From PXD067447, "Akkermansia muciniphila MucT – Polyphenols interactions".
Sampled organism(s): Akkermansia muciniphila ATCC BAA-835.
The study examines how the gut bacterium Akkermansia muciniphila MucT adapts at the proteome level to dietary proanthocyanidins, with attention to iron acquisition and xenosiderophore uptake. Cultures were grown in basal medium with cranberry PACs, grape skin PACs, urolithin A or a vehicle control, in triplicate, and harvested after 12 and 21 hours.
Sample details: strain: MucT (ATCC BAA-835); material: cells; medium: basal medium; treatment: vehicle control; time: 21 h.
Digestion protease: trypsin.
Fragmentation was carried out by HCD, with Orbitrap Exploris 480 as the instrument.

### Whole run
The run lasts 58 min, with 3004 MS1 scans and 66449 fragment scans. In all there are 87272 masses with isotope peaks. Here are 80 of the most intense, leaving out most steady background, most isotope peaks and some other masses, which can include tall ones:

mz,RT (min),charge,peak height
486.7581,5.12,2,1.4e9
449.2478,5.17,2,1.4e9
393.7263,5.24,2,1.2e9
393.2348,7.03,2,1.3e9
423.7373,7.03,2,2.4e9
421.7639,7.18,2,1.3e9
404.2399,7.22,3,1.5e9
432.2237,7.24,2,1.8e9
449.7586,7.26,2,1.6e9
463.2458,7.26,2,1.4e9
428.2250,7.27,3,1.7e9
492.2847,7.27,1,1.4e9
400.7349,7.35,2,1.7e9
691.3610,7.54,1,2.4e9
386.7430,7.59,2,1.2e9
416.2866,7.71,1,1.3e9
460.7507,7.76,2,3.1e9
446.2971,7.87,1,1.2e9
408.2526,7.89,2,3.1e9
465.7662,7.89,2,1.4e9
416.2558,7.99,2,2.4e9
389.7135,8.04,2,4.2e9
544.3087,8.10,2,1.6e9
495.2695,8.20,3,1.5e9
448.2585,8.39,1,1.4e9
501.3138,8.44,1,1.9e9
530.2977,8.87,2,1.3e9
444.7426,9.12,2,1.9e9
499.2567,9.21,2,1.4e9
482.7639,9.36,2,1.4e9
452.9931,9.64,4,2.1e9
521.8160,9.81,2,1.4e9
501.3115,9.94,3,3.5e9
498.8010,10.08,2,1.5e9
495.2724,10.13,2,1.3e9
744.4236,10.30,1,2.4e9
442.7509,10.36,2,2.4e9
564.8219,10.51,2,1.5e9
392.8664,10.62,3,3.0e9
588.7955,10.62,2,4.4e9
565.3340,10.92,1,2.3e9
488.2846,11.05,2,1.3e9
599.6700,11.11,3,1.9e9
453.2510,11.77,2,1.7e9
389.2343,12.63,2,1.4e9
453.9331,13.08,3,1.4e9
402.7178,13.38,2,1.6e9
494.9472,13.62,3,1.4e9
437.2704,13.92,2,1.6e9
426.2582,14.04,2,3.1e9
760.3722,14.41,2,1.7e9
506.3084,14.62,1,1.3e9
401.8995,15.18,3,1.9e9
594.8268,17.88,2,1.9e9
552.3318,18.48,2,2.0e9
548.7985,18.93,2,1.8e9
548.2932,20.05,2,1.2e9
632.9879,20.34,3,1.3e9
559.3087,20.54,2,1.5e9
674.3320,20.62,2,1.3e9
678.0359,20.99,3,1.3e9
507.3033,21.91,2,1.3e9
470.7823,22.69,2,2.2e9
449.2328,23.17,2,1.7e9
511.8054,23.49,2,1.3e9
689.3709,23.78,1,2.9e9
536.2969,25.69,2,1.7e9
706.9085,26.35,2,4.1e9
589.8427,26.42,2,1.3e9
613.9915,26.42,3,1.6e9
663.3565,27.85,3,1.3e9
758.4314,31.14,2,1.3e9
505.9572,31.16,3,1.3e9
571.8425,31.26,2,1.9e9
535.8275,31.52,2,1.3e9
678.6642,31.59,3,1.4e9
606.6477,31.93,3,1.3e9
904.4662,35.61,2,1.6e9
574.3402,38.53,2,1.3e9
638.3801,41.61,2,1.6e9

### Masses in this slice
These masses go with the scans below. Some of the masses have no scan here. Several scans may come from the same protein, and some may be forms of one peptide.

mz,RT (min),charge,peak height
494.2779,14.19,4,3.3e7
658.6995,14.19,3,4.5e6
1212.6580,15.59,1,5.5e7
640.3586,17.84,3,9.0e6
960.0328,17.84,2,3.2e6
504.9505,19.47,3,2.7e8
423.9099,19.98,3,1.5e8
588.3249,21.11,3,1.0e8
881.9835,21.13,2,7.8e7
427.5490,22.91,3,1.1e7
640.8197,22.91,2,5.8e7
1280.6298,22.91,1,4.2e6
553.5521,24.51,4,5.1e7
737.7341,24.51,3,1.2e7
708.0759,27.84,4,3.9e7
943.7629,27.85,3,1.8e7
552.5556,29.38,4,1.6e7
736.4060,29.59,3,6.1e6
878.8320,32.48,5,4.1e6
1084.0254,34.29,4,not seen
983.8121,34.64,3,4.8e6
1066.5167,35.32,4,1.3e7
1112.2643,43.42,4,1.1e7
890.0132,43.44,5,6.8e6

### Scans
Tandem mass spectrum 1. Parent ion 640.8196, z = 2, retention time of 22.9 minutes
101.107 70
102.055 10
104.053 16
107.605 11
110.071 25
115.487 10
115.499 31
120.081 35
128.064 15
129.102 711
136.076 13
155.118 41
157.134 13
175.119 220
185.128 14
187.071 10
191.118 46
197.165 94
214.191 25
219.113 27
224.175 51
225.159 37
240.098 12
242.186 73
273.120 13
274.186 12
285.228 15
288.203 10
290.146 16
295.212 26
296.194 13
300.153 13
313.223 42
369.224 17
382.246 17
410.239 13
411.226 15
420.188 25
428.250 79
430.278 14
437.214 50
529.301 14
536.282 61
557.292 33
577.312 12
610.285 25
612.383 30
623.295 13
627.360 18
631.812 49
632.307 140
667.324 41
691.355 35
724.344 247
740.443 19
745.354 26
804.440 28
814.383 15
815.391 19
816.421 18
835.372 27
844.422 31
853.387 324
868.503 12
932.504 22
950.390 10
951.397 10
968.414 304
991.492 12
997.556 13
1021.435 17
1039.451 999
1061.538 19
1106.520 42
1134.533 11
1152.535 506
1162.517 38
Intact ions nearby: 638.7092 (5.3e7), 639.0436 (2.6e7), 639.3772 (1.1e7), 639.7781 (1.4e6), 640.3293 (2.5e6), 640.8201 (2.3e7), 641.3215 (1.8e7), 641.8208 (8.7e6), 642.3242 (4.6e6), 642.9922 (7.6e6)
Possible sequences: {"KLADEGMVFDR": "99%"}
Protein: Sulfatase (Amuc_1033, B2UQX4)
Peak labels: 101.107 [a1], 102.055 [immonium E], 104.053 [immonium M], 120.081 [immonium F], 157.134 [int LA-CO], 175.119 [y1], 185.128 [int LA], 187.071 [int AD], 214.191 [a2], 224.175 [b2-H2O], 225.159 [b2-NH3], 242.186 [b2], 273.120 [y2-NH3], 285.228 [a3], 290.146 [y2], 295.212 [b3-H2O], 296.194 [b3-NH3], 300.153 [int LAD], 313.223 [b3], 410.239 [b4-H2O], 411.226 [b4-NH3], 420.188 [y3-NH3], 428.250 [b4], 437.214 [y3], 529.301 [a5], 536.282 [y4], 557.292 [b5], 631.812 [p-H2O(2+)], 632.307 [p-NH3(2+)], 667.324 [y5], 724.344 [y6], 745.354 [b7], 835.372 [y7-H2O], 844.422 [b8], 853.387 [y7], 968.414 [y8], 991.492 [b9], 1021.435 [y9-H2O], 1039.451 [y9], 1106.520 [b10], 1134.533 [y10-H2O], 1152.535 [y10]

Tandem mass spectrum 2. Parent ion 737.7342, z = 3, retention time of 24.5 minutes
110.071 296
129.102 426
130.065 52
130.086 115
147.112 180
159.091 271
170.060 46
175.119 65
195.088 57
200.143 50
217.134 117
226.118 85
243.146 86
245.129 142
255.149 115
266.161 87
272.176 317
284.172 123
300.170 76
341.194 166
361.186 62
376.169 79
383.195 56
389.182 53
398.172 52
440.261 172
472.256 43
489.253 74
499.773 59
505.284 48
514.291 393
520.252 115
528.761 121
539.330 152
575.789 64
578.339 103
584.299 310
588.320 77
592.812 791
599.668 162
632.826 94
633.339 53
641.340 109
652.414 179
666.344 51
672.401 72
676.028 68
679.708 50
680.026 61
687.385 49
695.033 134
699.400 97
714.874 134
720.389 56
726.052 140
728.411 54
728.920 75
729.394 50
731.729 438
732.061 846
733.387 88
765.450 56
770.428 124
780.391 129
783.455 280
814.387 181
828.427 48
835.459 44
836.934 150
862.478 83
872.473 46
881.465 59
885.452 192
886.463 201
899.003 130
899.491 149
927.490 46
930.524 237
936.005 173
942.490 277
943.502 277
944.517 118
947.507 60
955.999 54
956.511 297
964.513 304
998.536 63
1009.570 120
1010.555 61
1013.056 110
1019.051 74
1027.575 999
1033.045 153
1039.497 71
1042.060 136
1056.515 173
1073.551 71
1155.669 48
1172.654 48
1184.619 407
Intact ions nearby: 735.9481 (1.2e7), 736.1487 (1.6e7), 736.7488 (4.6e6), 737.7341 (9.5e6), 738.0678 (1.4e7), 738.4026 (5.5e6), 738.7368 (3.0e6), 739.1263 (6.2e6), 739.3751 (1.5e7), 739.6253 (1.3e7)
Possible sequences: {"WLDQRDKNKPFMLVVGHK": "99%"}
Protein: Sulfatase (Amuc_1033, B2UQX4)
Peak labels: 110.071 [immonium H], 129.102 [y1-H2O], 130.086 [y1-NH3], 147.112 [y1], 159.091 [immonium W], 195.088 [int GH], 217.134 [int PF-CO], 243.146 [int KN], 245.129 [int PF], 266.161 [y2-H2O], 272.176 [a2], 284.172 [y2], 300.170 [b2], 341.194 [y3], 376.169 [int PFM], 440.261 [y4], 489.253 [int PFML], 514.291 [y9(2+)], 520.252 [b8-NH3(2+)], 528.761 [b8(2+)], 539.330 [y5], 578.339 [y10(2+)], 584.299 [b9-NH3(2+)], 588.320 [int PFMLV], 592.812 [b9(2+)], 599.668 [y15(3+)], 632.826 [b10-NH3(2+)], 641.340 [b10(2+)], 652.414 [y6], 687.385 [int PFMLVV], 699.400 [y12(2+)], 714.874 [b11(2+)], 731.729 [p-H2O(3+)], 732.061 [p-NH3(3+)], 780.391 [b12(2+)], 783.455 [y7], 814.387 [b6], 828.427 [b13-NH3(2+)], 836.934 [b13(2+)], 886.463 [b14(2+)], 899.003 [y15(2+)], 927.490 [b15-NH3(2+)], 930.524 [y8], 936.005 [b15(2+)], 947.507 [y16-H2O(2+)], 955.999 [b16-NH3(2+)], 956.511 [y16(2+)], 964.513 [b16(2+)], 1010.555 [y9-NH3], 1013.056 [y17(2+)], 1027.575 [y9], 1033.045 [b17(2+)], 1039.497 [b8-NH3], 1056.515 [b8], 1155.669 [y10], 1184.619 [b9]

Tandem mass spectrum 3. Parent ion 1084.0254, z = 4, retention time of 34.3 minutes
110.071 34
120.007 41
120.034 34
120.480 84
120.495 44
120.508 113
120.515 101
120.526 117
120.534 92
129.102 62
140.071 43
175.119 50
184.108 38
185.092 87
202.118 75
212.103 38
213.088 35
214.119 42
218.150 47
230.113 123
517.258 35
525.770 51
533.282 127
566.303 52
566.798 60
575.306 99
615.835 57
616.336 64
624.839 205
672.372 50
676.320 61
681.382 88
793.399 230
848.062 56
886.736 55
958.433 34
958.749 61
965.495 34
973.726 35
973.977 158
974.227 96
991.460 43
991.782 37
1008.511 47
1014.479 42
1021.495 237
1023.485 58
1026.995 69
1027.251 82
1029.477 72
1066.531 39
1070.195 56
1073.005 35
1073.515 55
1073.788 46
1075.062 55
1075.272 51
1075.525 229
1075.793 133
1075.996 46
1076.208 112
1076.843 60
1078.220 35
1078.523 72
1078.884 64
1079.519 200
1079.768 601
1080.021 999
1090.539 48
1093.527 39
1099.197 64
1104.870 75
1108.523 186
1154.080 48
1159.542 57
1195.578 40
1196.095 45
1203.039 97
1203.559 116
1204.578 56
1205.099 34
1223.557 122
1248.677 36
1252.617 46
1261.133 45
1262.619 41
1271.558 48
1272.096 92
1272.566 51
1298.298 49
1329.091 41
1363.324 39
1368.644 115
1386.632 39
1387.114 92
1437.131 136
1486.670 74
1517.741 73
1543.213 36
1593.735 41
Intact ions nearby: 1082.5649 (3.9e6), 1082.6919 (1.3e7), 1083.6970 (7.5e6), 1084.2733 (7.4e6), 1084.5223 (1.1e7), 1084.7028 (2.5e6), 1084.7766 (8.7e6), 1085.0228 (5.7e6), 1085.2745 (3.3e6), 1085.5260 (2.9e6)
Possible sequences: {"QTPDQRPNIVVIVTDDHSYQTLGTC[Propionamide]EKDSPMPYPNFR": "70%"}
Protein: Sulfatase (Amuc_1033, B2UQX4), if the peptide is right
Peak labels: 110.071 [immonium H], 175.119 [y1], 185.092 [int SP], 202.118 [a2], 212.103 [b2-H2O], 213.088 [b2-NH3], 230.113 [b2], 517.258 [b9-NH3(2+)], 525.770 [b9(2+)], 533.282 [y4], 566.303 [b10-H2O(2+)], 566.798 [b10-NH3(2+)], 575.306 [b10(2+)], 615.835 [b11-H2O(2+)], 616.336 [b11-NH3(2+)], 624.839 [b11(2+)], 672.372 [b12-H2O(2+)], 676.320 [y11(2+)], 681.382 [b12(2+)], 793.399 [y6], 848.062 [y21(3+)], 958.433 [y24(3+)], 991.460 [y25(3+)], 1008.511 [b18(2+)], 1021.495 [y8], 1079.519 [p-H2O(4+)], 1079.768 [p-NH3(4+)], 1080.021 [p-NH3(4+)+i], 1104.870 [b29(3+)], 1108.523 [y9], 1154.080 [b20(2+)], 1159.542 [y19(2+)], 1195.578 [b21-H2O(2+)], 1196.095 [b21-NH3(2+)], 1203.039 [y20(2+)], 1204.578 [b21(2+)], 1223.557 [y10], 1248.677 [b11], 1252.617 [b22-NH3(2+)], 1261.133 [b22(2+)], 1271.558 [y21(2+)], 1329.091 [y22(2+)], 1368.644 [y35(3+)], 1386.632 [y23(2+)], 1437.131 [y24(2+)], 1486.670 [y25(2+)], 1543.213 [y26(2+)]

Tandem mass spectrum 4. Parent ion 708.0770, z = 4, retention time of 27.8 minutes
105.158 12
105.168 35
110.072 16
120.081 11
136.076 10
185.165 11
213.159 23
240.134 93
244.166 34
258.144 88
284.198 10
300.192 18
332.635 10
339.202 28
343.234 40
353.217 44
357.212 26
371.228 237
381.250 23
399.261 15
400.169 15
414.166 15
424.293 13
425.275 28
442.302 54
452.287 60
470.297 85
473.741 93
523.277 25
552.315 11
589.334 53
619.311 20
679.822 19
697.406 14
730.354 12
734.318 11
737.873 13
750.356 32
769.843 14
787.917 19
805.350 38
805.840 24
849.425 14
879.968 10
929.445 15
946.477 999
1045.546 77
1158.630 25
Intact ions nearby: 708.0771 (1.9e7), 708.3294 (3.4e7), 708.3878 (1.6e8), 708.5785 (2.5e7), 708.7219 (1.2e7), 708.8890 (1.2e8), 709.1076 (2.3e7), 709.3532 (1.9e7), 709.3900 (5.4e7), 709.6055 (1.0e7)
Possible sequences: {"HSHMNGYLFNEHAAPFDGSQPTFPK": "90%"}
Protein: Sulfatase (Amuc_1033, B2UQX4)
Peak labels: 110.072 [immonium H], 120.081 [immonium F], 136.076 [immonium Y], 244.166 [y2], 332.635 [b6(2+)], 414.166 [b7(2+)], 589.334 [y5], 734.318 [b12(2+)], 750.356 [y14(2+)], 769.843 [b13(2+)], 805.350 [b14(2+)]
Likely also present: ASVLVPVMTTGANR, 2+, precursor 708.39. Ions: 258.144 [b3], 371.228 [b4], 470.297 [b5], 849.425 [y8], 946.477 [y9], 1045.546 [y10], 1158.630 [y11]

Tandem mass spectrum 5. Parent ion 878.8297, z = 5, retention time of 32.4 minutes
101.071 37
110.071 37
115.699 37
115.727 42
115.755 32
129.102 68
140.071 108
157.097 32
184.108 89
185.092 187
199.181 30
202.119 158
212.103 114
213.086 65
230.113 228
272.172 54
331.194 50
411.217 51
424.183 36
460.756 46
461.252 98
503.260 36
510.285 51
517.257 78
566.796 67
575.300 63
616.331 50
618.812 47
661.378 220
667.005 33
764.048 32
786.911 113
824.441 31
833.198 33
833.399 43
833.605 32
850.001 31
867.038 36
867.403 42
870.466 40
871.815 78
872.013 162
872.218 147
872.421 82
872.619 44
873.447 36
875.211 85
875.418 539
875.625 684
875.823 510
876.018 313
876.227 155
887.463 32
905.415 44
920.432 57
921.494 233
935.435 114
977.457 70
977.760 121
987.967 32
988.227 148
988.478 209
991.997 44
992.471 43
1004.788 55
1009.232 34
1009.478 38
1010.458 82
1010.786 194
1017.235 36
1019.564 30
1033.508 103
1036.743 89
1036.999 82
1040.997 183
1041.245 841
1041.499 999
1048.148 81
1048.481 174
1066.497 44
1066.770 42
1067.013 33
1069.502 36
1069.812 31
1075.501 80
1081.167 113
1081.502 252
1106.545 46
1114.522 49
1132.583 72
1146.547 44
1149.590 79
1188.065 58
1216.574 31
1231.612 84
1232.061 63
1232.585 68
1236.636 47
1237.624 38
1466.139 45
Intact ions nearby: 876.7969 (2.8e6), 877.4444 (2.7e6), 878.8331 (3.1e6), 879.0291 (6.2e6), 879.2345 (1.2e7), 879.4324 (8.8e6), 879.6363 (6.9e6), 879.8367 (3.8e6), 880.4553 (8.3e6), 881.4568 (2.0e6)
Possible sequences: {"QTPDQRPNIVVIVTDDHSYQTLGTCEKDSPMPYPNFRK": "90%"}
Protein: Sulfatase (Amuc_1033, B2UQX4)
Peak labels: 101.071 [a1], 110.071 [immonium H], 129.102 [y1-H2O], 202.119 [a2], 212.103 [b2-H2O], 213.086 [b2-NH3], 230.113 [b2], 331.194 [y5(2+)], 424.183 [b4-H2O], 461.252 [y7(2+)], 517.257 [b9-NH3(2+)], 566.796 [b10-NH3(2+)], 575.300 [b10(2+)], 616.331 [b11-NH3(2+)], 618.812 [y10(2+)], 661.378 [y5], 824.441 [y6], 875.418 [p-NH3(5+)], 875.625 [p-NH3(5+)+i], 875.823 [p-NH3(5+)+2i], 876.018 [p-NH3(5+)+3i], 887.463 [b16-H2O(2+)], 905.415 [y23(3+)], 920.432 [b8-NH3], 921.494 [y7], 935.435 [y16(2+)], 977.457 [y25(3+)], 1010.458 [y26(3+)], 1010.786 [y26(3+)+i], 1033.508 [b9-NH3], 1048.148 [y27(3+)], 1048.481 [y27(3+)+i], 1081.167 [b29(3+)], 1081.502 [b29(3+)+i], 1106.545 [y19(2+)], 1132.583 [b10-NH3], 1149.590 [b10], 1188.065 [y20(2+)], 1236.636 [y10]

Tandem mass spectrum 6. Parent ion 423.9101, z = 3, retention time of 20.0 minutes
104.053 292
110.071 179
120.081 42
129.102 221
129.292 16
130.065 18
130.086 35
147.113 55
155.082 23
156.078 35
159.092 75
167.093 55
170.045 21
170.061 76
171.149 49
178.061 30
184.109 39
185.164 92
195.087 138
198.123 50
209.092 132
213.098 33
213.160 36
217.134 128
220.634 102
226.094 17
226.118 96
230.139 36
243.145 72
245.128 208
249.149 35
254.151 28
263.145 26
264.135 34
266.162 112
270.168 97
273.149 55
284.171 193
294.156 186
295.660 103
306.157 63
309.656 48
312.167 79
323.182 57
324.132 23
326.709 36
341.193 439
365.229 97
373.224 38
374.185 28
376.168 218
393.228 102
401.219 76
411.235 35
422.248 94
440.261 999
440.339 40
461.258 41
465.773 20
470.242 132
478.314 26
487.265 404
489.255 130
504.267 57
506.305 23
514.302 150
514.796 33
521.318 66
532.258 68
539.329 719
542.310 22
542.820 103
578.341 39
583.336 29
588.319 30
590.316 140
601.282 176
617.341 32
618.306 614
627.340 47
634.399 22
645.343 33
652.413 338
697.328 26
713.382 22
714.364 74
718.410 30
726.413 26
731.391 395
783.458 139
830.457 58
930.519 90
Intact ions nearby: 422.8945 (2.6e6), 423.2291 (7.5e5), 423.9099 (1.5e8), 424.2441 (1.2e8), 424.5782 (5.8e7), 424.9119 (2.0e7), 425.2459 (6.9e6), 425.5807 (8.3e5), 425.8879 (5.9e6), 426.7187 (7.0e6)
Relative to scan 2, the neutral mass is about 941.47 Da lighter. The peaks in common include scan 2's y2, y3, y4, y5, y6, y7, y8 and y10(2+). Shifted by that mass, divided by the ion's charge: that scan's b9 to 243.145 (b2 here), b12(2+) to 309.656 (b5(2+) here).
Possible sequences: {"NKPFMLVVGHK": "99%"}
Protein: Sulfatase (Amuc_1033, B2UQX4)
Peak labels: 104.053 [immonium M], 110.071 [immonium H], 120.081 [immonium F], 129.102 [y1-H2O], 130.086 [y1-NH3], 147.113 [y1], 167.093 [int GH-CO], 185.164 [int LV-CO], 195.087 [int GH], 213.160 [int LV], 217.134 [int PF-CO], 220.634 [y4(2+)], 226.118 [b2-NH3], 243.145 [b2], 245.128 [int PF], 266.162 [y2-H2O], 270.168 [y5(2+)], 284.171 [y2], 294.156 [int VGH], 309.656 [b5(2+)], 323.182 [y3-H2O], 326.709 [y6(2+)], 341.193 [y3], 373.224 [int KPF], 376.168 [int PFM], 422.248 [y4-H2O], 440.261 [y4], 470.242 [b4-NH3], 487.265 [b4], 489.255 [int PFML], 539.329 [y5], 578.341 [y10(2+)], 588.319 [int PFMLV], 601.282 [b5-NH3], 618.306 [b5], 652.413 [y6], 713.382 [b6-H2O], 714.364 [b6-NH3], 731.391 [b6], 783.458 [y7], 830.457 [b7], 930.519 [y8]

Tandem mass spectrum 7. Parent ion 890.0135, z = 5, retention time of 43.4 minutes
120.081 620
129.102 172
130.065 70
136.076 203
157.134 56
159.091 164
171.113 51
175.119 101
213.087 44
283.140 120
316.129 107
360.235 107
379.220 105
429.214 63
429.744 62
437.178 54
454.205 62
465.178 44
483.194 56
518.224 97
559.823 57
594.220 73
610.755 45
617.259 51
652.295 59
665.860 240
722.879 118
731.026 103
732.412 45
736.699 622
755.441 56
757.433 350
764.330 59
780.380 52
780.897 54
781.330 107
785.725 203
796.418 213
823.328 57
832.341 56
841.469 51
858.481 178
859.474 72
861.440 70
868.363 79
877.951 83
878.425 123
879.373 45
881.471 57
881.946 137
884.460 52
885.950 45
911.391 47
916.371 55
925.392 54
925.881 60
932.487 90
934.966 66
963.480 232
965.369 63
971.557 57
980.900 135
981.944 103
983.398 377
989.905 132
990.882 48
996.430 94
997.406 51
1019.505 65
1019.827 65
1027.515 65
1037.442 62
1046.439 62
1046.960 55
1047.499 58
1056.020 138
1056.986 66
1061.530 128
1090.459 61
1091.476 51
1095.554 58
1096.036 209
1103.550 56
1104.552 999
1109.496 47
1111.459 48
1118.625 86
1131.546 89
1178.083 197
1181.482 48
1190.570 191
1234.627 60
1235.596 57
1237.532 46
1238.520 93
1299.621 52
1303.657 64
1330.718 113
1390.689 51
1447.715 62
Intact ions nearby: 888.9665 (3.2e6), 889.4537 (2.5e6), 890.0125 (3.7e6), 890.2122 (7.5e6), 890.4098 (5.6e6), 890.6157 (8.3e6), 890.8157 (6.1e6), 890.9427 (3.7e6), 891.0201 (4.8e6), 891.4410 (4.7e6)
Possible sequences: {"GDTSKYESDPTGFDYWEIFPGQGNYFNPDFITPGKDGKR": "99%"}
Protein: Sulfatase (Amuc_1033, B2UQX4)
Peak labels: 120.081 [immonium F], 136.076 [immonium Y], 159.091 [y4(3+)], 175.119 [y1], 213.087 [int DP], 283.140 [int PGQ], 316.129 [int WE], 360.235 [y3], 379.220 [y7(2+)], 429.214 [int WEI], 429.744 [y8(2+)], 454.205 [int PGQGN], 465.178 [int DYW], 483.194 [b9-H2O(2+)], 518.224 [int PTGFD], 559.823 [y10(2+)], 594.220 [int DYWE], 610.755 [b12-H2O(2+)], 652.295 [b6], 665.860 [y12(2+)], 722.879 [y13(2+)], 736.699 [y20(3+)], 757.433 [y7], 781.330 [b7], 785.725 [y21(3+)], 796.418 [y14(2+)], 823.328 [b15-H2O(2+)], 832.341 [b15(2+)], 858.481 [y8], 868.363 [b8], 877.951 [y15(2+)], 916.371 [b16-H2O(2+)], 925.392 [b16(2+)], 934.966 [y16(2+)], 963.480 [y17(2+)], 971.557 [y9], 980.900 [b17-H2O(2+)], 983.398 [b9], 989.905 [b17(2+)], 1027.515 [y18(2+)], 1037.442 [b18-H2O(2+)], 1046.439 [b18(2+)], 1047.499 [y19-NH3(2+)], 1056.020 [y19(2+)], 1095.554 [y20-H2O(2+)], 1096.036 [y20-NH3(2+)], 1104.552 [y20(2+)], 1111.459 [b19-NH3(2+)], 1118.625 [y10], 1178.083 [y21(2+)], 1181.482 [b11], 1234.627 [y22(2+)], 1238.520 [b12], 1330.718 [y12]

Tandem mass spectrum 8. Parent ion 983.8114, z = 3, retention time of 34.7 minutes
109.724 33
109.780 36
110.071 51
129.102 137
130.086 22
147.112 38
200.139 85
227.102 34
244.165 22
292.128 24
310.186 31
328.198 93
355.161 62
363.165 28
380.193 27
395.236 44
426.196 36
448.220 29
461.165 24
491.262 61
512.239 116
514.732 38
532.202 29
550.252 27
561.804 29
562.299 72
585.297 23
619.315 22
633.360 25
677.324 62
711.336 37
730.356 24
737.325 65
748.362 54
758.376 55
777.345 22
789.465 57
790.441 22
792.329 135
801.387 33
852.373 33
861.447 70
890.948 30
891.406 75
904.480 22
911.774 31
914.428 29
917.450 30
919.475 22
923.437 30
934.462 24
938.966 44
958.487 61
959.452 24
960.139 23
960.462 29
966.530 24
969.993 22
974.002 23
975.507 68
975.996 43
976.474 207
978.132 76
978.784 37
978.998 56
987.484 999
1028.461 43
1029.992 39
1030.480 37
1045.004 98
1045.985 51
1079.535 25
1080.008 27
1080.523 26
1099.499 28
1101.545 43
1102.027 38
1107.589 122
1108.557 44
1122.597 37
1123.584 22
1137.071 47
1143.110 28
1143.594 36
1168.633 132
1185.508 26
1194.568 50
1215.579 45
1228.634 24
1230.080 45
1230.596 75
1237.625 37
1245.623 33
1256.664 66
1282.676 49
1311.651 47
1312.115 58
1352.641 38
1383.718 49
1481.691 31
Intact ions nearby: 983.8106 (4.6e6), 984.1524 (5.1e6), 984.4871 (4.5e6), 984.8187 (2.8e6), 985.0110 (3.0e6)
Possible sequences: {"AKQYADAIDPPANLEDDFADRPEFLK": "99%"}
Protein: Sulfatase (Amuc_1033, B2UQX4)
Peak labels: 129.102 [y1-H2O], 130.086 [y1-NH3], 147.112 [y1], 200.139 [b2], 227.102 [int PE], 292.128 [int QY], 310.186 [b3-H2O], 328.198 [b3], 363.165 [int QYA], 380.193 [int PPAN], 395.236 [y6(2+)], 491.262 [b4], 561.804 [y9(2+)], 562.299 [b5], 619.315 [y10(2+)], 633.360 [y5], 677.324 [b6], 730.356 [b7-H2O], 748.362 [b7], 789.465 [y6], 861.447 [b8], 904.480 [y7], 914.428 [b17(2+)], 938.966 [y16(2+)], 958.487 [y8-NH3], 959.452 [b9-NH3], 960.139 [y25(3+)], 976.474 [b9], 978.132 [p-NH3(3+)], 987.484 [y17(2+)], 1045.004 [y18(2+)], 1101.545 [y19(2+)], 1122.597 [y9], 1137.071 [y20(2+)], 1194.568 [y21(2+)], 1230.080 [y22(2+)], 1237.625 [y10], 1352.641 [y11], 1481.691 [y12]

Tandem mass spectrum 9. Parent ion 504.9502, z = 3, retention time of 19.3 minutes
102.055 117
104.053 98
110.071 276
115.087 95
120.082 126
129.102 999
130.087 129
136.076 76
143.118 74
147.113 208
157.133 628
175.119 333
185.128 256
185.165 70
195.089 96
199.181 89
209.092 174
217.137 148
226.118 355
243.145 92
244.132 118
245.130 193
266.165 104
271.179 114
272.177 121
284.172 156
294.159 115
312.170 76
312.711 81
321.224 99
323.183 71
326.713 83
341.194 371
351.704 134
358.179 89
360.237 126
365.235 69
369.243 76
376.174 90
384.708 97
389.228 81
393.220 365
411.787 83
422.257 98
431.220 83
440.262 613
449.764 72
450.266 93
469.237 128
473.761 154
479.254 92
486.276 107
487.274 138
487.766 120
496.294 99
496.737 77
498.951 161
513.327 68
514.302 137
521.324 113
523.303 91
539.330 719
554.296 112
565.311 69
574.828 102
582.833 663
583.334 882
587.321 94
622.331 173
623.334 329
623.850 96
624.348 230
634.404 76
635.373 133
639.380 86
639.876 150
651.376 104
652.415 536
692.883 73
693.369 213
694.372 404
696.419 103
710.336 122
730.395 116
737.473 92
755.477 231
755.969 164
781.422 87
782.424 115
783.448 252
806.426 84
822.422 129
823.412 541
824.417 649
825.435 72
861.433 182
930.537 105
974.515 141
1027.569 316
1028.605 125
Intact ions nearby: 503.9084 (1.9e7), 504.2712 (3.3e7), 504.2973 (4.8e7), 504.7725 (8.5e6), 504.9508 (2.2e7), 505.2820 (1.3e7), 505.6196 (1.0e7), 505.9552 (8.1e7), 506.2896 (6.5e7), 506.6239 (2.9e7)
Relative to scan 6, the neutral mass is about 243.12 Da heavier. The peaks in common include scan 6's y2, y3, y4, y5, y6, y6(2+), y7 and y8. Shifted by that mass, divided by the ion's charge: that scan's b2 to 486.276 (b4 here), b4 to 730.395 (b6 here), b5 to 861.433 (b7 here), b5(2+) to 431.220 (b7(2+) here), b6 to 974.515 (b8 here).
Possible sequences: {"DKNKPFMLVVGHK": "99%"}
Protein: Sulfatase (Amuc_1033, B2UQX4)
Peak labels: 104.053 [immonium M], 110.071 [immonium H], 120.082 [immonium F], 129.102 [y1-H2O], 130.087 [y1-NH3], 147.113 [y1], 226.118 [b2-H2O], 244.132 [b2], 284.172 [y2], 294.159 [int VGH], 323.183 [y3-H2O], 326.713 [y6(2+)], 341.194 [y3], 358.179 [b3], 431.220 [b7(2+)], 440.262 [y4], 469.237 [b4-NH3], 479.254 [b8-NH3(2+)], 486.276 [b4], 487.766 [b8(2+)], 498.951 [p-H2O(3+)], 539.330 [y5], 565.311 [b5-H2O], 652.415 [y6], 730.395 [b6], 783.448 [y7], 861.433 [b7], 930.537 [y8], 974.515 [b8], 1027.569 [y9]

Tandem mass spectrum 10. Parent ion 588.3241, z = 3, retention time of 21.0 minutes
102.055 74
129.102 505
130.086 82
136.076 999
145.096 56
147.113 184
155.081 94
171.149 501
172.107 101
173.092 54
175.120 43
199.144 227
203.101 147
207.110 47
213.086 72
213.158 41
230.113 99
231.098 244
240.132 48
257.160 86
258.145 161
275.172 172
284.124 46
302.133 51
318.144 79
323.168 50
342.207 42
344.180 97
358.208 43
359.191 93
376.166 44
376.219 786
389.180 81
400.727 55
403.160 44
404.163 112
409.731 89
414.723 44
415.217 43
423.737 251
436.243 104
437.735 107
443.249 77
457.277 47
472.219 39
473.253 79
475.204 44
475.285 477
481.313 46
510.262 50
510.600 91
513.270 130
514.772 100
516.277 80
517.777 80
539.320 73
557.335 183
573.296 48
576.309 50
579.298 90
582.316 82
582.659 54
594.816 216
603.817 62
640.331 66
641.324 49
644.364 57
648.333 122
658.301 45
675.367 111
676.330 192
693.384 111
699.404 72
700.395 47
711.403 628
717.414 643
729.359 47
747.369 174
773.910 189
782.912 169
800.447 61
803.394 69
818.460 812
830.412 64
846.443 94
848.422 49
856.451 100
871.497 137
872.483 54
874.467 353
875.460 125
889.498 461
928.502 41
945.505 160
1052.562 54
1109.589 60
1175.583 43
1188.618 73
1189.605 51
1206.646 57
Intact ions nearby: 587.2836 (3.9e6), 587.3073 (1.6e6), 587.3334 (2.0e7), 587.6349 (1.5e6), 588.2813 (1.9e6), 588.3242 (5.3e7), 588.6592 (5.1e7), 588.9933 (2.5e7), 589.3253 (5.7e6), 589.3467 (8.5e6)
Possible sequences: {"VVKTEPGYATELVTQK": "99%"}
Protein: Sulfatase (Amuc_1033, B2UQX4)
Peak labels: 102.055 [immonium E], 129.102 [y1-H2O], 130.086 [y1-NH3], 136.076 [immonium Y], 145.096 [int AT-CO], 147.113 [y1], 155.081 [int PG], 171.149 [a2], 173.092 [int AT], 199.144 [b2], 203.101 [int TE-CO], 213.086 [int TE-H2O], 213.158 [int LV], 230.113 [int TQ], 231.098 [int TE], 257.160 [y2-H2O], 258.145 [y2-NH3], 275.172 [y2], 284.124 [int EPG], 302.133 [int ATE], 318.144 [int PGY], 344.180 [int TEL], 358.208 [y3-H2O], 359.191 [y3-NH3], 376.219 [y3], 389.180 [int PGYA], 400.727 [y7-H2O(2+)], 409.731 [y7(2+)], 415.217 [int ATEL], 436.243 [y8-H2O(2+)], 437.735 [b8(2+)], 443.249 [int TELV], 457.277 [y4-H2O], 473.253 [b9(2+)], 475.285 [y4], 514.772 [b10-H2O(2+)], 517.777 [y9-H2O(2+)], 539.320 [b5-H2O], 557.335 [b5], 579.298 [b11-H2O(2+)], 582.316 [p-H2O(3+)], 594.816 [y11-H2O(2+)], 603.817 [y11(2+)], 693.384 [b7-H2O], 699.404 [y6-H2O], 700.395 [y6-NH3], 711.403 [b7], 717.414 [y6], 773.910 [y14-H2O(2+)], 782.912 [y14(2+)], 800.447 [y7-H2O], 818.460 [y7], 856.451 [b8-H2O], 871.497 [y8-H2O], 872.483 [y8-NH3], 874.467 [b8], 889.498 [y8], 945.505 [b9], 1052.562 [y9], 1109.589 [y10], 1175.583 [b11], 1188.618 [y11-H2O], 1189.605 [y11-NH3], 1206.646 [y11]

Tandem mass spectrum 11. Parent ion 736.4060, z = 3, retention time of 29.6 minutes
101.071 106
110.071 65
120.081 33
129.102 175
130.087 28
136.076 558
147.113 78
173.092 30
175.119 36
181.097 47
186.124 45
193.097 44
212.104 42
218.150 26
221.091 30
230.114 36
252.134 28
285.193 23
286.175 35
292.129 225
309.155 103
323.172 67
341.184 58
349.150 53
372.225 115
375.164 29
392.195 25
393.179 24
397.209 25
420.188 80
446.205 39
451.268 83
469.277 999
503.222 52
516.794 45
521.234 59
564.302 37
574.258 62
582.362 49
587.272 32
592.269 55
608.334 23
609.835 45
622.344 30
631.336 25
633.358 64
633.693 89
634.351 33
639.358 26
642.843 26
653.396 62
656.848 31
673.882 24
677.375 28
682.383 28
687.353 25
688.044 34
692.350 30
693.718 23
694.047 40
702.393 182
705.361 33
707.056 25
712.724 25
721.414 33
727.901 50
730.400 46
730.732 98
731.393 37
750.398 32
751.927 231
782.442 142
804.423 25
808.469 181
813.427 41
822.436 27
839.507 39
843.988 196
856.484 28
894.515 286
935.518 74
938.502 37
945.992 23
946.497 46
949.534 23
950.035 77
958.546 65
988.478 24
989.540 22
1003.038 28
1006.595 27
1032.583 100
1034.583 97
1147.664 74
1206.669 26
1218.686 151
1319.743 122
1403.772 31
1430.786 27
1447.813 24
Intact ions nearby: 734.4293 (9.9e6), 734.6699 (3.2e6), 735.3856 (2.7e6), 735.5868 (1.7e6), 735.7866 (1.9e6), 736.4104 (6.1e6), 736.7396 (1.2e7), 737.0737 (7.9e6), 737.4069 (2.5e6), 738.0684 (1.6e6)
Possible sequences: {"AGYQTAIVGKWHLEAIPPGAK": "99%"}
Protein: Sulfatase (Amuc_1033, B2UQX4)
Peak labels: 101.071 [a2], 110.071 [immonium H], 129.102 [y1-H2O], 130.087 [y1-NH3], 136.076 [immonium Y], 147.113 [y1], 173.092 [int TA], 186.124 [int GK], 193.097 [int GY-CO], 212.104 [int QT-H2O], 218.150 [y2], 221.091 [int GY], 230.114 [int QT], 252.134 [int PPG], 285.193 [int VGK], 286.175 [int TAI], 292.129 [b3], 323.172 [int PPGA], 349.150 [int GYQ], 372.225 [y4], 375.164 [int YQT-H2O], 392.195 [a4], 393.179 [int YQT], 420.188 [b4], 469.277 [y5], 503.222 [b5-H2O], 516.794 [y10(2+)], 521.234 [b5], 574.258 [b6-H2O], 582.362 [y6], 592.269 [b6], 609.835 [y11(2+)], 653.396 [y7], 656.848 [b12(2+)], 673.882 [y12(2+)], 687.353 [b7-H2O], 693.718 [y19(3+)], 694.047 [y19(3+)+i], 702.393 [y13(2+)], 705.361 [b7], 712.724 [y20(3+)], 730.400 [p-H2O(3+)], 730.732 [p-NH3(3+)], 751.927 [y14(2+)], 782.442 [y8], 804.423 [b8], 808.469 [y15(2+)], 813.427 [b15(2+)], 843.988 [y16(2+)], 894.515 [y17(2+)], 949.534 [y18-H2O(2+)], 950.035 [y18-NH3(2+)], 958.546 [y18(2+)], 989.540 [b10], 1032.583 [y10], 1403.772 [y13]

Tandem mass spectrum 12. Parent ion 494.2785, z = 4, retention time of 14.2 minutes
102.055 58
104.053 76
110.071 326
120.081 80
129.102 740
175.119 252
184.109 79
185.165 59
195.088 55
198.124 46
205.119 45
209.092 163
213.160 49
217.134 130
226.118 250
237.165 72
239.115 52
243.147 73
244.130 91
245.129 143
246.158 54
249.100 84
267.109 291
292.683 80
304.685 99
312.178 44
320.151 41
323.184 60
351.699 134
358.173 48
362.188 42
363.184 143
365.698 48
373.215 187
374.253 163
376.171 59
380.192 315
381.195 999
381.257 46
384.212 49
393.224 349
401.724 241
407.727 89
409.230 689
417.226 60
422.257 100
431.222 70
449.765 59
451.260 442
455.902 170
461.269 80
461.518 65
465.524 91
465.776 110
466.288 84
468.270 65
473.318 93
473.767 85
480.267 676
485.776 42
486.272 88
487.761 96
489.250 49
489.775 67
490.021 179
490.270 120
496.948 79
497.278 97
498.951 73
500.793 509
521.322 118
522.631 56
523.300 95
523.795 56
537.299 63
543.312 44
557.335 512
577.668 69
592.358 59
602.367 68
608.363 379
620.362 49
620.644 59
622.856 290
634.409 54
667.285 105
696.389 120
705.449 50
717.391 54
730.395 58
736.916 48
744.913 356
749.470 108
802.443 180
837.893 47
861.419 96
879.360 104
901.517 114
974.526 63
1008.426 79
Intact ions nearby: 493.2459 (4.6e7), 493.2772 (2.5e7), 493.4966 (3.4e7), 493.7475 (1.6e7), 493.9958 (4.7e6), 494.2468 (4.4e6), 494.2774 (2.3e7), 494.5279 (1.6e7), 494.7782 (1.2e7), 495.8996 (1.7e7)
Compared with scan 9, this peptide measures about 461.26 Da heavier. Shared peaks include scan 9's b2, b3, b4, b6, b7, b7(2+), b8 and b8(2+). Moved by the same mass, divided by the ion's charge: scan 9's y1 to 608.363 (y5 here), y3 to 802.443 (y7 here), y4 to 901.517 (y8 here), y6(2+) to 557.335 (y10(2+) here).
Possible sequences: {"DKNKPFMLVVGHKAPHR": "99%"}
Protein: Sulfatase (Amuc_1033, B2UQX4)
Peak labels: 104.053 [immonium M], 110.071 [immonium H], 120.081 [immonium F], 175.119 [y1], 185.165 [int LV-CO], 195.088 [int GH], 205.119 [y3(2+)], 213.160 [int LV], 217.134 [int PF-CO], 226.118 [b2-H2O], 243.147 [int KN], 244.130 [b2], 245.129 [int PF], 304.685 [y5(2+)], 312.178 [y2], 323.184 [int GHK], 358.173 [b3], 365.698 [b6(2+)], 373.215 [y6(2+)], 376.171 [int PFM], 393.224 [int VVGH], 401.724 [y7(2+)], 409.230 [y3], 431.222 [b7(2+)], 451.260 [y8(2+)], 465.524 [y16(4+)], 465.776 [y16(4+)+i], 480.267 [y4], 486.272 [b4], 487.761 [b8(2+)], 489.250 [int PFML], 489.775 [p-H2O(4+)], 490.021 [p-NH3(4+)], 490.270 [p-NH3(4+)+i], 496.948 [y13(3+)], 497.278 [y13(3+)+i], 498.951 [b13(3+)], 500.793 [y9(2+)], 522.631 [b14(3+)], 537.299 [b9(2+)], 557.335 [y10(2+)], 577.668 [y15(3+)], 608.363 [y5], 620.362 [y16(3+)], 622.856 [y11(2+)], 696.389 [y12(2+)], 730.395 [b6], 744.913 [y13(2+)], 802.443 [y7], 861.419 [b7], 901.517 [y8], 974.526 [b8]

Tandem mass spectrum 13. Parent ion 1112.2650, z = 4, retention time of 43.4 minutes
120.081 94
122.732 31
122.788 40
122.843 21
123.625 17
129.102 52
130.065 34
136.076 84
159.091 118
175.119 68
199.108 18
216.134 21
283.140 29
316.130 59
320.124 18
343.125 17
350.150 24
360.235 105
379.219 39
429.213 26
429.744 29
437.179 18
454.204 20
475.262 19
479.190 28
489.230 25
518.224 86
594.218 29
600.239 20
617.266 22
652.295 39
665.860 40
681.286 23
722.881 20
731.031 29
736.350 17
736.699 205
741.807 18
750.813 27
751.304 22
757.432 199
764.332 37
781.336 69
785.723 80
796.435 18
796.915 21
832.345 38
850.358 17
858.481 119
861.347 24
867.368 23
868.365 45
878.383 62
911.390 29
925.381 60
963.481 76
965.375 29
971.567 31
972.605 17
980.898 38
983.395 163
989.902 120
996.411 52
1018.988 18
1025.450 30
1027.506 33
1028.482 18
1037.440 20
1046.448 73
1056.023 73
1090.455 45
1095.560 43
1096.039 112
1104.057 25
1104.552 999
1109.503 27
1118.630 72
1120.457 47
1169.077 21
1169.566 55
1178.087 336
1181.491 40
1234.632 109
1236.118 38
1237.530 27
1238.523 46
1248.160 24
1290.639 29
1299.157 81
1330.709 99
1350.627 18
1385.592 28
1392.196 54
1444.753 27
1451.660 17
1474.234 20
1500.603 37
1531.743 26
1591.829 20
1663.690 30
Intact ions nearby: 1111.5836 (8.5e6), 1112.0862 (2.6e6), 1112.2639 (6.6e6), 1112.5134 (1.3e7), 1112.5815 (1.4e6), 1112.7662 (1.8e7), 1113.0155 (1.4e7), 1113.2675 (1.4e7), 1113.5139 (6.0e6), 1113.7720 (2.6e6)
The same neutral mass as scan 7, at another charge and at about the same time. The peaks in common include scan 7's y17(2+), y18(2+), y19(2+), y20(2+), y20(3+), y21(2+), y21(3+) and y22(2+).
Possible sequences: {"GDTSKYESDPTGFDYWEIFPGQGNYFNPDFITPGKDGKR": "99%"}
Protein: Sulfatase (Amuc_1033, B2UQX4)
Peak labels: 120.081 [immonium F], 136.076 [immonium Y], 159.091 [y4(3+)], 175.119 [y1], 199.108 [int PT], 216.134 [int SK], 283.140 [int PGQ], 316.130 [int WE], 320.124 [int GFD], 343.125 [b4-H2O], 350.150 [int YW], 360.235 [y3], 379.219 [y7(2+)], 429.213 [int WEI], 429.744 [y8(2+)], 454.204 [int PGQGN], 475.262 [y4], 479.190 [int YWE], 489.230 [b5], 518.224 [int PTGFD], 594.218 [int DYWE], 617.266 [int PGQGNY], 652.295 [b6], 665.860 [y12(2+)], 681.286 [int PTGFDY], 722.881 [y13(2+)], 736.699 [y20(3+)], 741.807 [b14-H2O(2+)], 750.813 [b14(2+)], 757.432 [y7], 781.336 [b7], 785.723 [y21(3+)], 832.345 [b15(2+)], 850.358 [b8-H2O], 858.481 [y8], 868.365 [b8], 925.381 [b16(2+)], 963.481 [y17(2+)], 965.375 [b9-H2O], 971.567 [y9], 980.898 [b17-H2O(2+)], 983.395 [b9], 989.902 [b17(2+)], 1018.988 [y18-NH3(2+)], 1027.506 [y18(2+)], 1037.440 [b18-H2O(2+)], 1046.448 [b18(2+)], 1056.023 [y19(2+)], 1096.039 [y20-NH3(2+)], 1104.552 [y20(2+)], 1118.630 [y10], 1169.077 [y21-H2O(2+)], 1169.566 [y21-NH3(2+)], 1178.087 [y21(2+)], 1181.491 [b11], 1234.632 [y22(2+)], 1238.523 [b12], 1290.639 [y23-NH3(2+)], 1299.157 [y23(2+)], 1330.709 [y12], 1385.592 [b13], 1392.196 [y24(2+)], 1444.753 [y13], 1500.603 [b14], 1591.829 [y14], 1663.690 [b15]

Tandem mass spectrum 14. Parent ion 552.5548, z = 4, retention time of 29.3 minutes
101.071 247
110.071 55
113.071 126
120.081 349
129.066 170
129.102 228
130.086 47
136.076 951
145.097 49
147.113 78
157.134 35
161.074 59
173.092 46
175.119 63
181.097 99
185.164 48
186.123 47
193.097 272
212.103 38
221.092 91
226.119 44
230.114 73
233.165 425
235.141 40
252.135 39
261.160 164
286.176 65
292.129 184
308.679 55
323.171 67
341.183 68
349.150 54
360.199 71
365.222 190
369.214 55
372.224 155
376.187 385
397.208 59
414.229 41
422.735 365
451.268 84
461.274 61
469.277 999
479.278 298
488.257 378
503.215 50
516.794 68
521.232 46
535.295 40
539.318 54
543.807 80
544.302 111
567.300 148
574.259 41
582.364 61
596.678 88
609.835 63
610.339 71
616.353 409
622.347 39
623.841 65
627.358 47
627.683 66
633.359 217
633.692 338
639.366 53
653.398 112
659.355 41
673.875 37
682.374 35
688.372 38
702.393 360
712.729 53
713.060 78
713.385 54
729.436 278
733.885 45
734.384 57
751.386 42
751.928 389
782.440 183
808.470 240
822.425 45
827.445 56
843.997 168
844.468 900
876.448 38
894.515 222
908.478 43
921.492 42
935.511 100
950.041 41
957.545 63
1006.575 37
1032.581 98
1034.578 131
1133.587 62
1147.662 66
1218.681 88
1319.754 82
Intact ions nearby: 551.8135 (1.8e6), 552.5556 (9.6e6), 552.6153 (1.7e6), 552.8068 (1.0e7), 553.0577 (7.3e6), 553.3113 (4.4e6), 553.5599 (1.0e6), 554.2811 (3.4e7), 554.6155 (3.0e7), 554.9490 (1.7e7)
The same neutral mass as scan 11, in a different charge state and at about the same time. The peaks in common include scan 11's y10(2+), y11(2+), y13(2+), y14(2+), y15(2+), y16(2+), y17(2+) and y20(3+).
Possible sequences: {"AGYQTAIVGKWHLEAIPPGAK": "99%"}
Protein: Sulfatase (Amuc_1033, B2UQX4)
Peak labels: 101.071 [a2], 110.071 [immonium H], 129.066 [b2], 129.102 [y1-H2O], 130.086 [y1-NH3], 136.076 [immonium Y], 147.113 [y1], 226.119 [int PGA], 235.141 [y5(2+)], 252.135 [int PPG], 286.176 [int TAI], 292.129 [b3], 323.171 [int PPGA], 349.150 [int GYQ], 372.224 [y4], 469.277 [y5], 516.794 [y10(2+)], 521.232 [b5], 539.318 [y15(3+)], 574.259 [b6-H2O], 582.364 [y6], 596.678 [y17(3+)], 609.835 [y11(2+)], 610.339 [y11(2+)+i], 639.366 [y18(3+)], 653.398 [y7], 702.393 [y13(2+)], 712.729 [y20(3+)], 713.060 [y20(3+)+i], 713.385 [b13(2+)], 751.928 [y14(2+)], 782.440 [y8], 808.470 [y15(2+)], 843.997 [y16(2+)], 894.515 [y17(2+)], 1032.581 [y10]

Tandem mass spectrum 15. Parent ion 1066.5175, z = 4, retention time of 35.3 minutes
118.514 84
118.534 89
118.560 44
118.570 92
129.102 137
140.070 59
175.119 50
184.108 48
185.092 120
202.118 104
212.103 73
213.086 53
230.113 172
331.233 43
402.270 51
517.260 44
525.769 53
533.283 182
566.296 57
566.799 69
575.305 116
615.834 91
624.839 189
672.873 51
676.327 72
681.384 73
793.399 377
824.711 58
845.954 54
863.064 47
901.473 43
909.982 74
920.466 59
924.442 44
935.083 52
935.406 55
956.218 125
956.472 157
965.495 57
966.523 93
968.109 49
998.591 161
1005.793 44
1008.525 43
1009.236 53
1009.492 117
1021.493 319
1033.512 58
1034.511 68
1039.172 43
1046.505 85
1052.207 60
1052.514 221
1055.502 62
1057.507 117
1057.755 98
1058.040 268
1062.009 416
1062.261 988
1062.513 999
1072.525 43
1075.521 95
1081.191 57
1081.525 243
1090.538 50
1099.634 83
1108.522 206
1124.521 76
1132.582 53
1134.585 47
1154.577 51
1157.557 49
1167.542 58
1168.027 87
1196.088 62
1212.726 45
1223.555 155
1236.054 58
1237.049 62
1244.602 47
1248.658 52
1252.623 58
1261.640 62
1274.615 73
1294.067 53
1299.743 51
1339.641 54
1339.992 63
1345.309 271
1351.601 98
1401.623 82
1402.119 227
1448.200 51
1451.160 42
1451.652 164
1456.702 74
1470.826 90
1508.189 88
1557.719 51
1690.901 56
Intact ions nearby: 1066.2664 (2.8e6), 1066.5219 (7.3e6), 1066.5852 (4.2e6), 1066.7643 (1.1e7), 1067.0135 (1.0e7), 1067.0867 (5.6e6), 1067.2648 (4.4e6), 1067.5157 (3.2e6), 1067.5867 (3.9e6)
Compared with scan 5, the neutral mass is about 127.07 Da lighter. Shared peaks include that scan's b2 and b10(2+). Moved by the same mass, divided by the ion's charge: that scan's y20(2+) to 1124.521 (y19(2+) here), y25(3+) to 935.083 (y24(3+) here), y26(3+) to 968.109 (y25(3+) here), y27(3+) to 1005.793 (y26(3+) here).
Possible sequences: {"QTPDQRPNIVVIVTDDHSYQ[Deamidated]TLGTCEKDSPMPYPNFR": "65%"}
Protein: Sulfatase (Amuc_1033, B2UQX4), if the peptide is right
Peak labels: 175.119 [y1], 185.092 [int SP], 202.118 [a2], 212.103 [b2-H2O], 213.086 [b2-NH3], 230.113 [b2], 517.260 [b9-NH3(2+)], 525.769 [b9(2+)], 533.283 [y4], 566.296 [b10-H2O(2+)], 566.799 [b10-NH3(2+)], 575.305 [b10(2+)], 615.834 [b11-H2O(2+)], 624.839 [b11(2+)], 672.873 [b12-NH3(2+)], 676.327 [y11(2+)], 681.384 [b12(2+)], 793.399 [y6], 824.711 [y21(3+)], 924.442 [y7], 935.083 [y24(3+)], 956.472 [b17-NH3(2+)], 968.109 [y25(3+)], 1005.793 [y26(3+)], 1008.525 [b18(2+)], 1009.236 [y35(4+)], 1009.492 [y35(4+)+i], 1021.493 [y8], 1033.512 [b9-NH3], 1034.511 [b9-NH3+i], 1052.514 [b28(3+)], 1062.009 [p-H2O(4+)], 1062.261 [p-NH3(4+)], 1062.513 [p-NH3(4+)+i], 1081.525 [b29(3+)], 1108.522 [y9], 1124.521 [y19(2+)], 1132.582 [b10-NH3], 1154.577 [b20(2+)], 1157.557 [b31(3+)], 1168.027 [y20(2+)], 1196.088 [b21-H2O(2+)], 1223.555 [y10], 1248.658 [b11], 1252.623 [b22-H2O(2+)], 1261.640 [b22(2+)], 1274.615 [y33(3+)], 1294.067 [y22(2+)], 1345.309 [y35(3+)], 1351.601 [y23(2+)], 1402.119 [y24(2+)], 1448.200 [b26-NH3(2+)], 1451.652 [y25(2+)], 1456.702 [b26(2+)], 1508.189 [y26(2+)], 1557.719 [y27(2+)]

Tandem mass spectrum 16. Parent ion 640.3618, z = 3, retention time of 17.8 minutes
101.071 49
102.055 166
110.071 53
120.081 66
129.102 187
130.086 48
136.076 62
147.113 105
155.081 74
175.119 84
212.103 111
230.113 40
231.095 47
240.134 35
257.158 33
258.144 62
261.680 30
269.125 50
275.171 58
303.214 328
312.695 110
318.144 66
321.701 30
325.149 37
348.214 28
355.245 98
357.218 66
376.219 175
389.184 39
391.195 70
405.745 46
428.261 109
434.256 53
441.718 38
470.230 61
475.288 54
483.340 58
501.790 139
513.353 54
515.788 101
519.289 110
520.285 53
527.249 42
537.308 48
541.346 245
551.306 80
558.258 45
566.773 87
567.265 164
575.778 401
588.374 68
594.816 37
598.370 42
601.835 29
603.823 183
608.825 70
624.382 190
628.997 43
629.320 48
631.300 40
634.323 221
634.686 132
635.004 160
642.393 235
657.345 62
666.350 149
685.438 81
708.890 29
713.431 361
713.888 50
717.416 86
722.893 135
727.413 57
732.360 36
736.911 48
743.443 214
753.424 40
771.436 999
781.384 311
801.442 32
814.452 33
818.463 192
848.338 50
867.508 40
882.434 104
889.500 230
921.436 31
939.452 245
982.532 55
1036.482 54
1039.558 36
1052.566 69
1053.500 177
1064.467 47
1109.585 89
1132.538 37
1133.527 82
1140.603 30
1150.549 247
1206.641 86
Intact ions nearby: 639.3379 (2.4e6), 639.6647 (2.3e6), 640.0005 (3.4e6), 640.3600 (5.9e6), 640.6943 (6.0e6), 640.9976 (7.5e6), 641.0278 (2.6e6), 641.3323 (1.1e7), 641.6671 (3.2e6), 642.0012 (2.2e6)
Compared with scan 10, the neutral mass is about 156.11 Da heavier. Shared peaks include scan 10's y4, y6, y7, y8, y9, y10, y11 and y11(2+). Moved by the same mass, divided by the ion's charge: scan 10's b7 to 867.508 (b8 here), b8(2+) to 515.788 (b9(2+) here), b9(2+) to 551.306 (b10(2+) here).
Possible sequences: {"RVVKTEPGYATELVTQK": "99%"}
Protein: Sulfatase (Amuc_1033, B2UQX4)
Peak labels: 101.071 [immonium Q], 102.055 [immonium E], 120.081 [b2-NH3(2+)], 129.102 [y1-H2O], 130.086 [y1-NH3], 136.076 [immonium Y], 147.113 [y1], 258.144 [y2-NH3], 275.171 [y2], 318.144 [int PGY], 348.214 [b6-H2O(2+)], 355.245 [b3], 357.218 [b6(2+)], 376.219 [y3], 389.184 [int PGYA], 405.745 [b7(2+)], 434.256 [b8(2+)], 475.288 [y4], 483.340 [b4], 515.788 [b9(2+)], 551.306 [b10(2+)], 588.374 [y5], 594.816 [y11-H2O(2+)], 601.835 [b11(2+)], 603.823 [y11(2+)], 634.686 [p-NH3(3+)], 657.345 [b12-H2O(2+)], 666.350 [b12(2+)], 685.438 [a6], 713.431 [b6], 713.888 [b13-H2O(2+)], 717.416 [y6], 722.893 [b13(2+)], 801.442 [y7-NH3], 818.463 [y7], 867.508 [b8], 889.500 [y8], 1052.566 [y9], 1109.585 [y10], 1206.641 [y11]
Likely also present: RIASITEPNGTFDTDKR, 3+, precursor 641.00. Ions: 175.119 [y1], 303.214 [y2], 428.261 [b4], 519.289 [y4], 541.346 [b5], 642.393 [b6], 771.436 [b7], 781.384 [y6], 882.434 [y7], 939.452 [y8], 982.532 [b9], 1039.558 [b10], 1053.500 [y9], 1140.603 [b11], 1150.549 [y10]

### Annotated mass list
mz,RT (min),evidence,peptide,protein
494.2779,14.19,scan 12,DKNKPFMLVVGHKAPHR,Sulfatase (B2UQX4)
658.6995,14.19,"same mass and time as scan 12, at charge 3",DKNKPFMLVVGHKAPHR,Sulfatase (B2UQX4)
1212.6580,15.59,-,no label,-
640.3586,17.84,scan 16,RVVKTEPGYATELVTQK,Sulfatase (B2UQX4)
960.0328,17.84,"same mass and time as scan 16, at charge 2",RVVKTEPGYATELVTQK,Sulfatase (B2UQX4)
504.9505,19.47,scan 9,DKNKPFMLVVGHK,Sulfatase (B2UQX4)
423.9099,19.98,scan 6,NKPFMLVVGHK,Sulfatase (B2UQX4)
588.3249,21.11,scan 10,VVKTEPGYATELVTQK,Sulfatase (B2UQX4)
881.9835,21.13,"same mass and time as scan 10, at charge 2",VVKTEPGYATELVTQK,Sulfatase (B2UQX4)
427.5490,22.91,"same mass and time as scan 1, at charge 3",KLADEGMVFDR,Sulfatase (B2UQX4)
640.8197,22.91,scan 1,KLADEGMVFDR,Sulfatase (B2UQX4)
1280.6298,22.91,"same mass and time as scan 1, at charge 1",KLADEGMVFDR,Sulfatase (B2UQX4)
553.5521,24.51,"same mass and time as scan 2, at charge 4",WLDQRDKNKPFMLVVGHK,Sulfatase (B2UQX4)
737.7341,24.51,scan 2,WLDQRDKNKPFMLVVGHK,Sulfatase (B2UQX4)
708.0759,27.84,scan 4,HSHMNGYLFNEHAAPFDGSQPTFPK,Sulfatase (B2UQX4)
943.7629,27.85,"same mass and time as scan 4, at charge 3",HSHMNGYLFNEHAAPFDGSQPTFPK,Sulfatase (B2UQX4)
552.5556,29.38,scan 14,AGYQTAIVGKWHLEAIPPGAK,Sulfatase (B2UQX4)
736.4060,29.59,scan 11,AGYQTAIVGKWHLEAIPPGAK,Sulfatase (B2UQX4)
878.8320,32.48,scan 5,QTPDQRPNIVVIVTDDHSYQTLGTCEKDSPMPYPNFRK,Sulfatase (B2UQX4)
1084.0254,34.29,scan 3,QTPDQRPNIVVIVTDDHSYQTLGTC[Propionamide]EKDSPMPYPNFR (uncertain),"Sulfatase (B2UQX4), if the peptide is right"
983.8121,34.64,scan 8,AKQYADAIDPPANLEDDFADRPEFLK,Sulfatase (B2UQX4)
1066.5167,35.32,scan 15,QTPDQRPNIVVIVTDDHSYQ[Deamidated]TLGTCEKDSPMPYPNFR (uncertain),"Sulfatase (B2UQX4), if the peptide is right"
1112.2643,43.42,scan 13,GDTSKYESDPTGFDYWEIFPGQGNYFNPDFITPGKDGKR,Sulfatase (B2UQX4)
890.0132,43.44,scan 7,GDTSKYESDPTGFDYWEIFPGQGNYFNPDFITPGKDGKR,Sulfatase (B2UQX4)

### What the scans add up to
- Scans 1, 2, 4, 5, 6, 7, 8, 9, 10, 11, 12, 13, 14 and 16: 12 peptides of Sulfatase (Amuc_1033, B2UQX4). These scans cover residues 26-73, 93-117, 122-197, 201-222 and 234-259 of its 581 residues. Scans 3 and 15 may belong here too.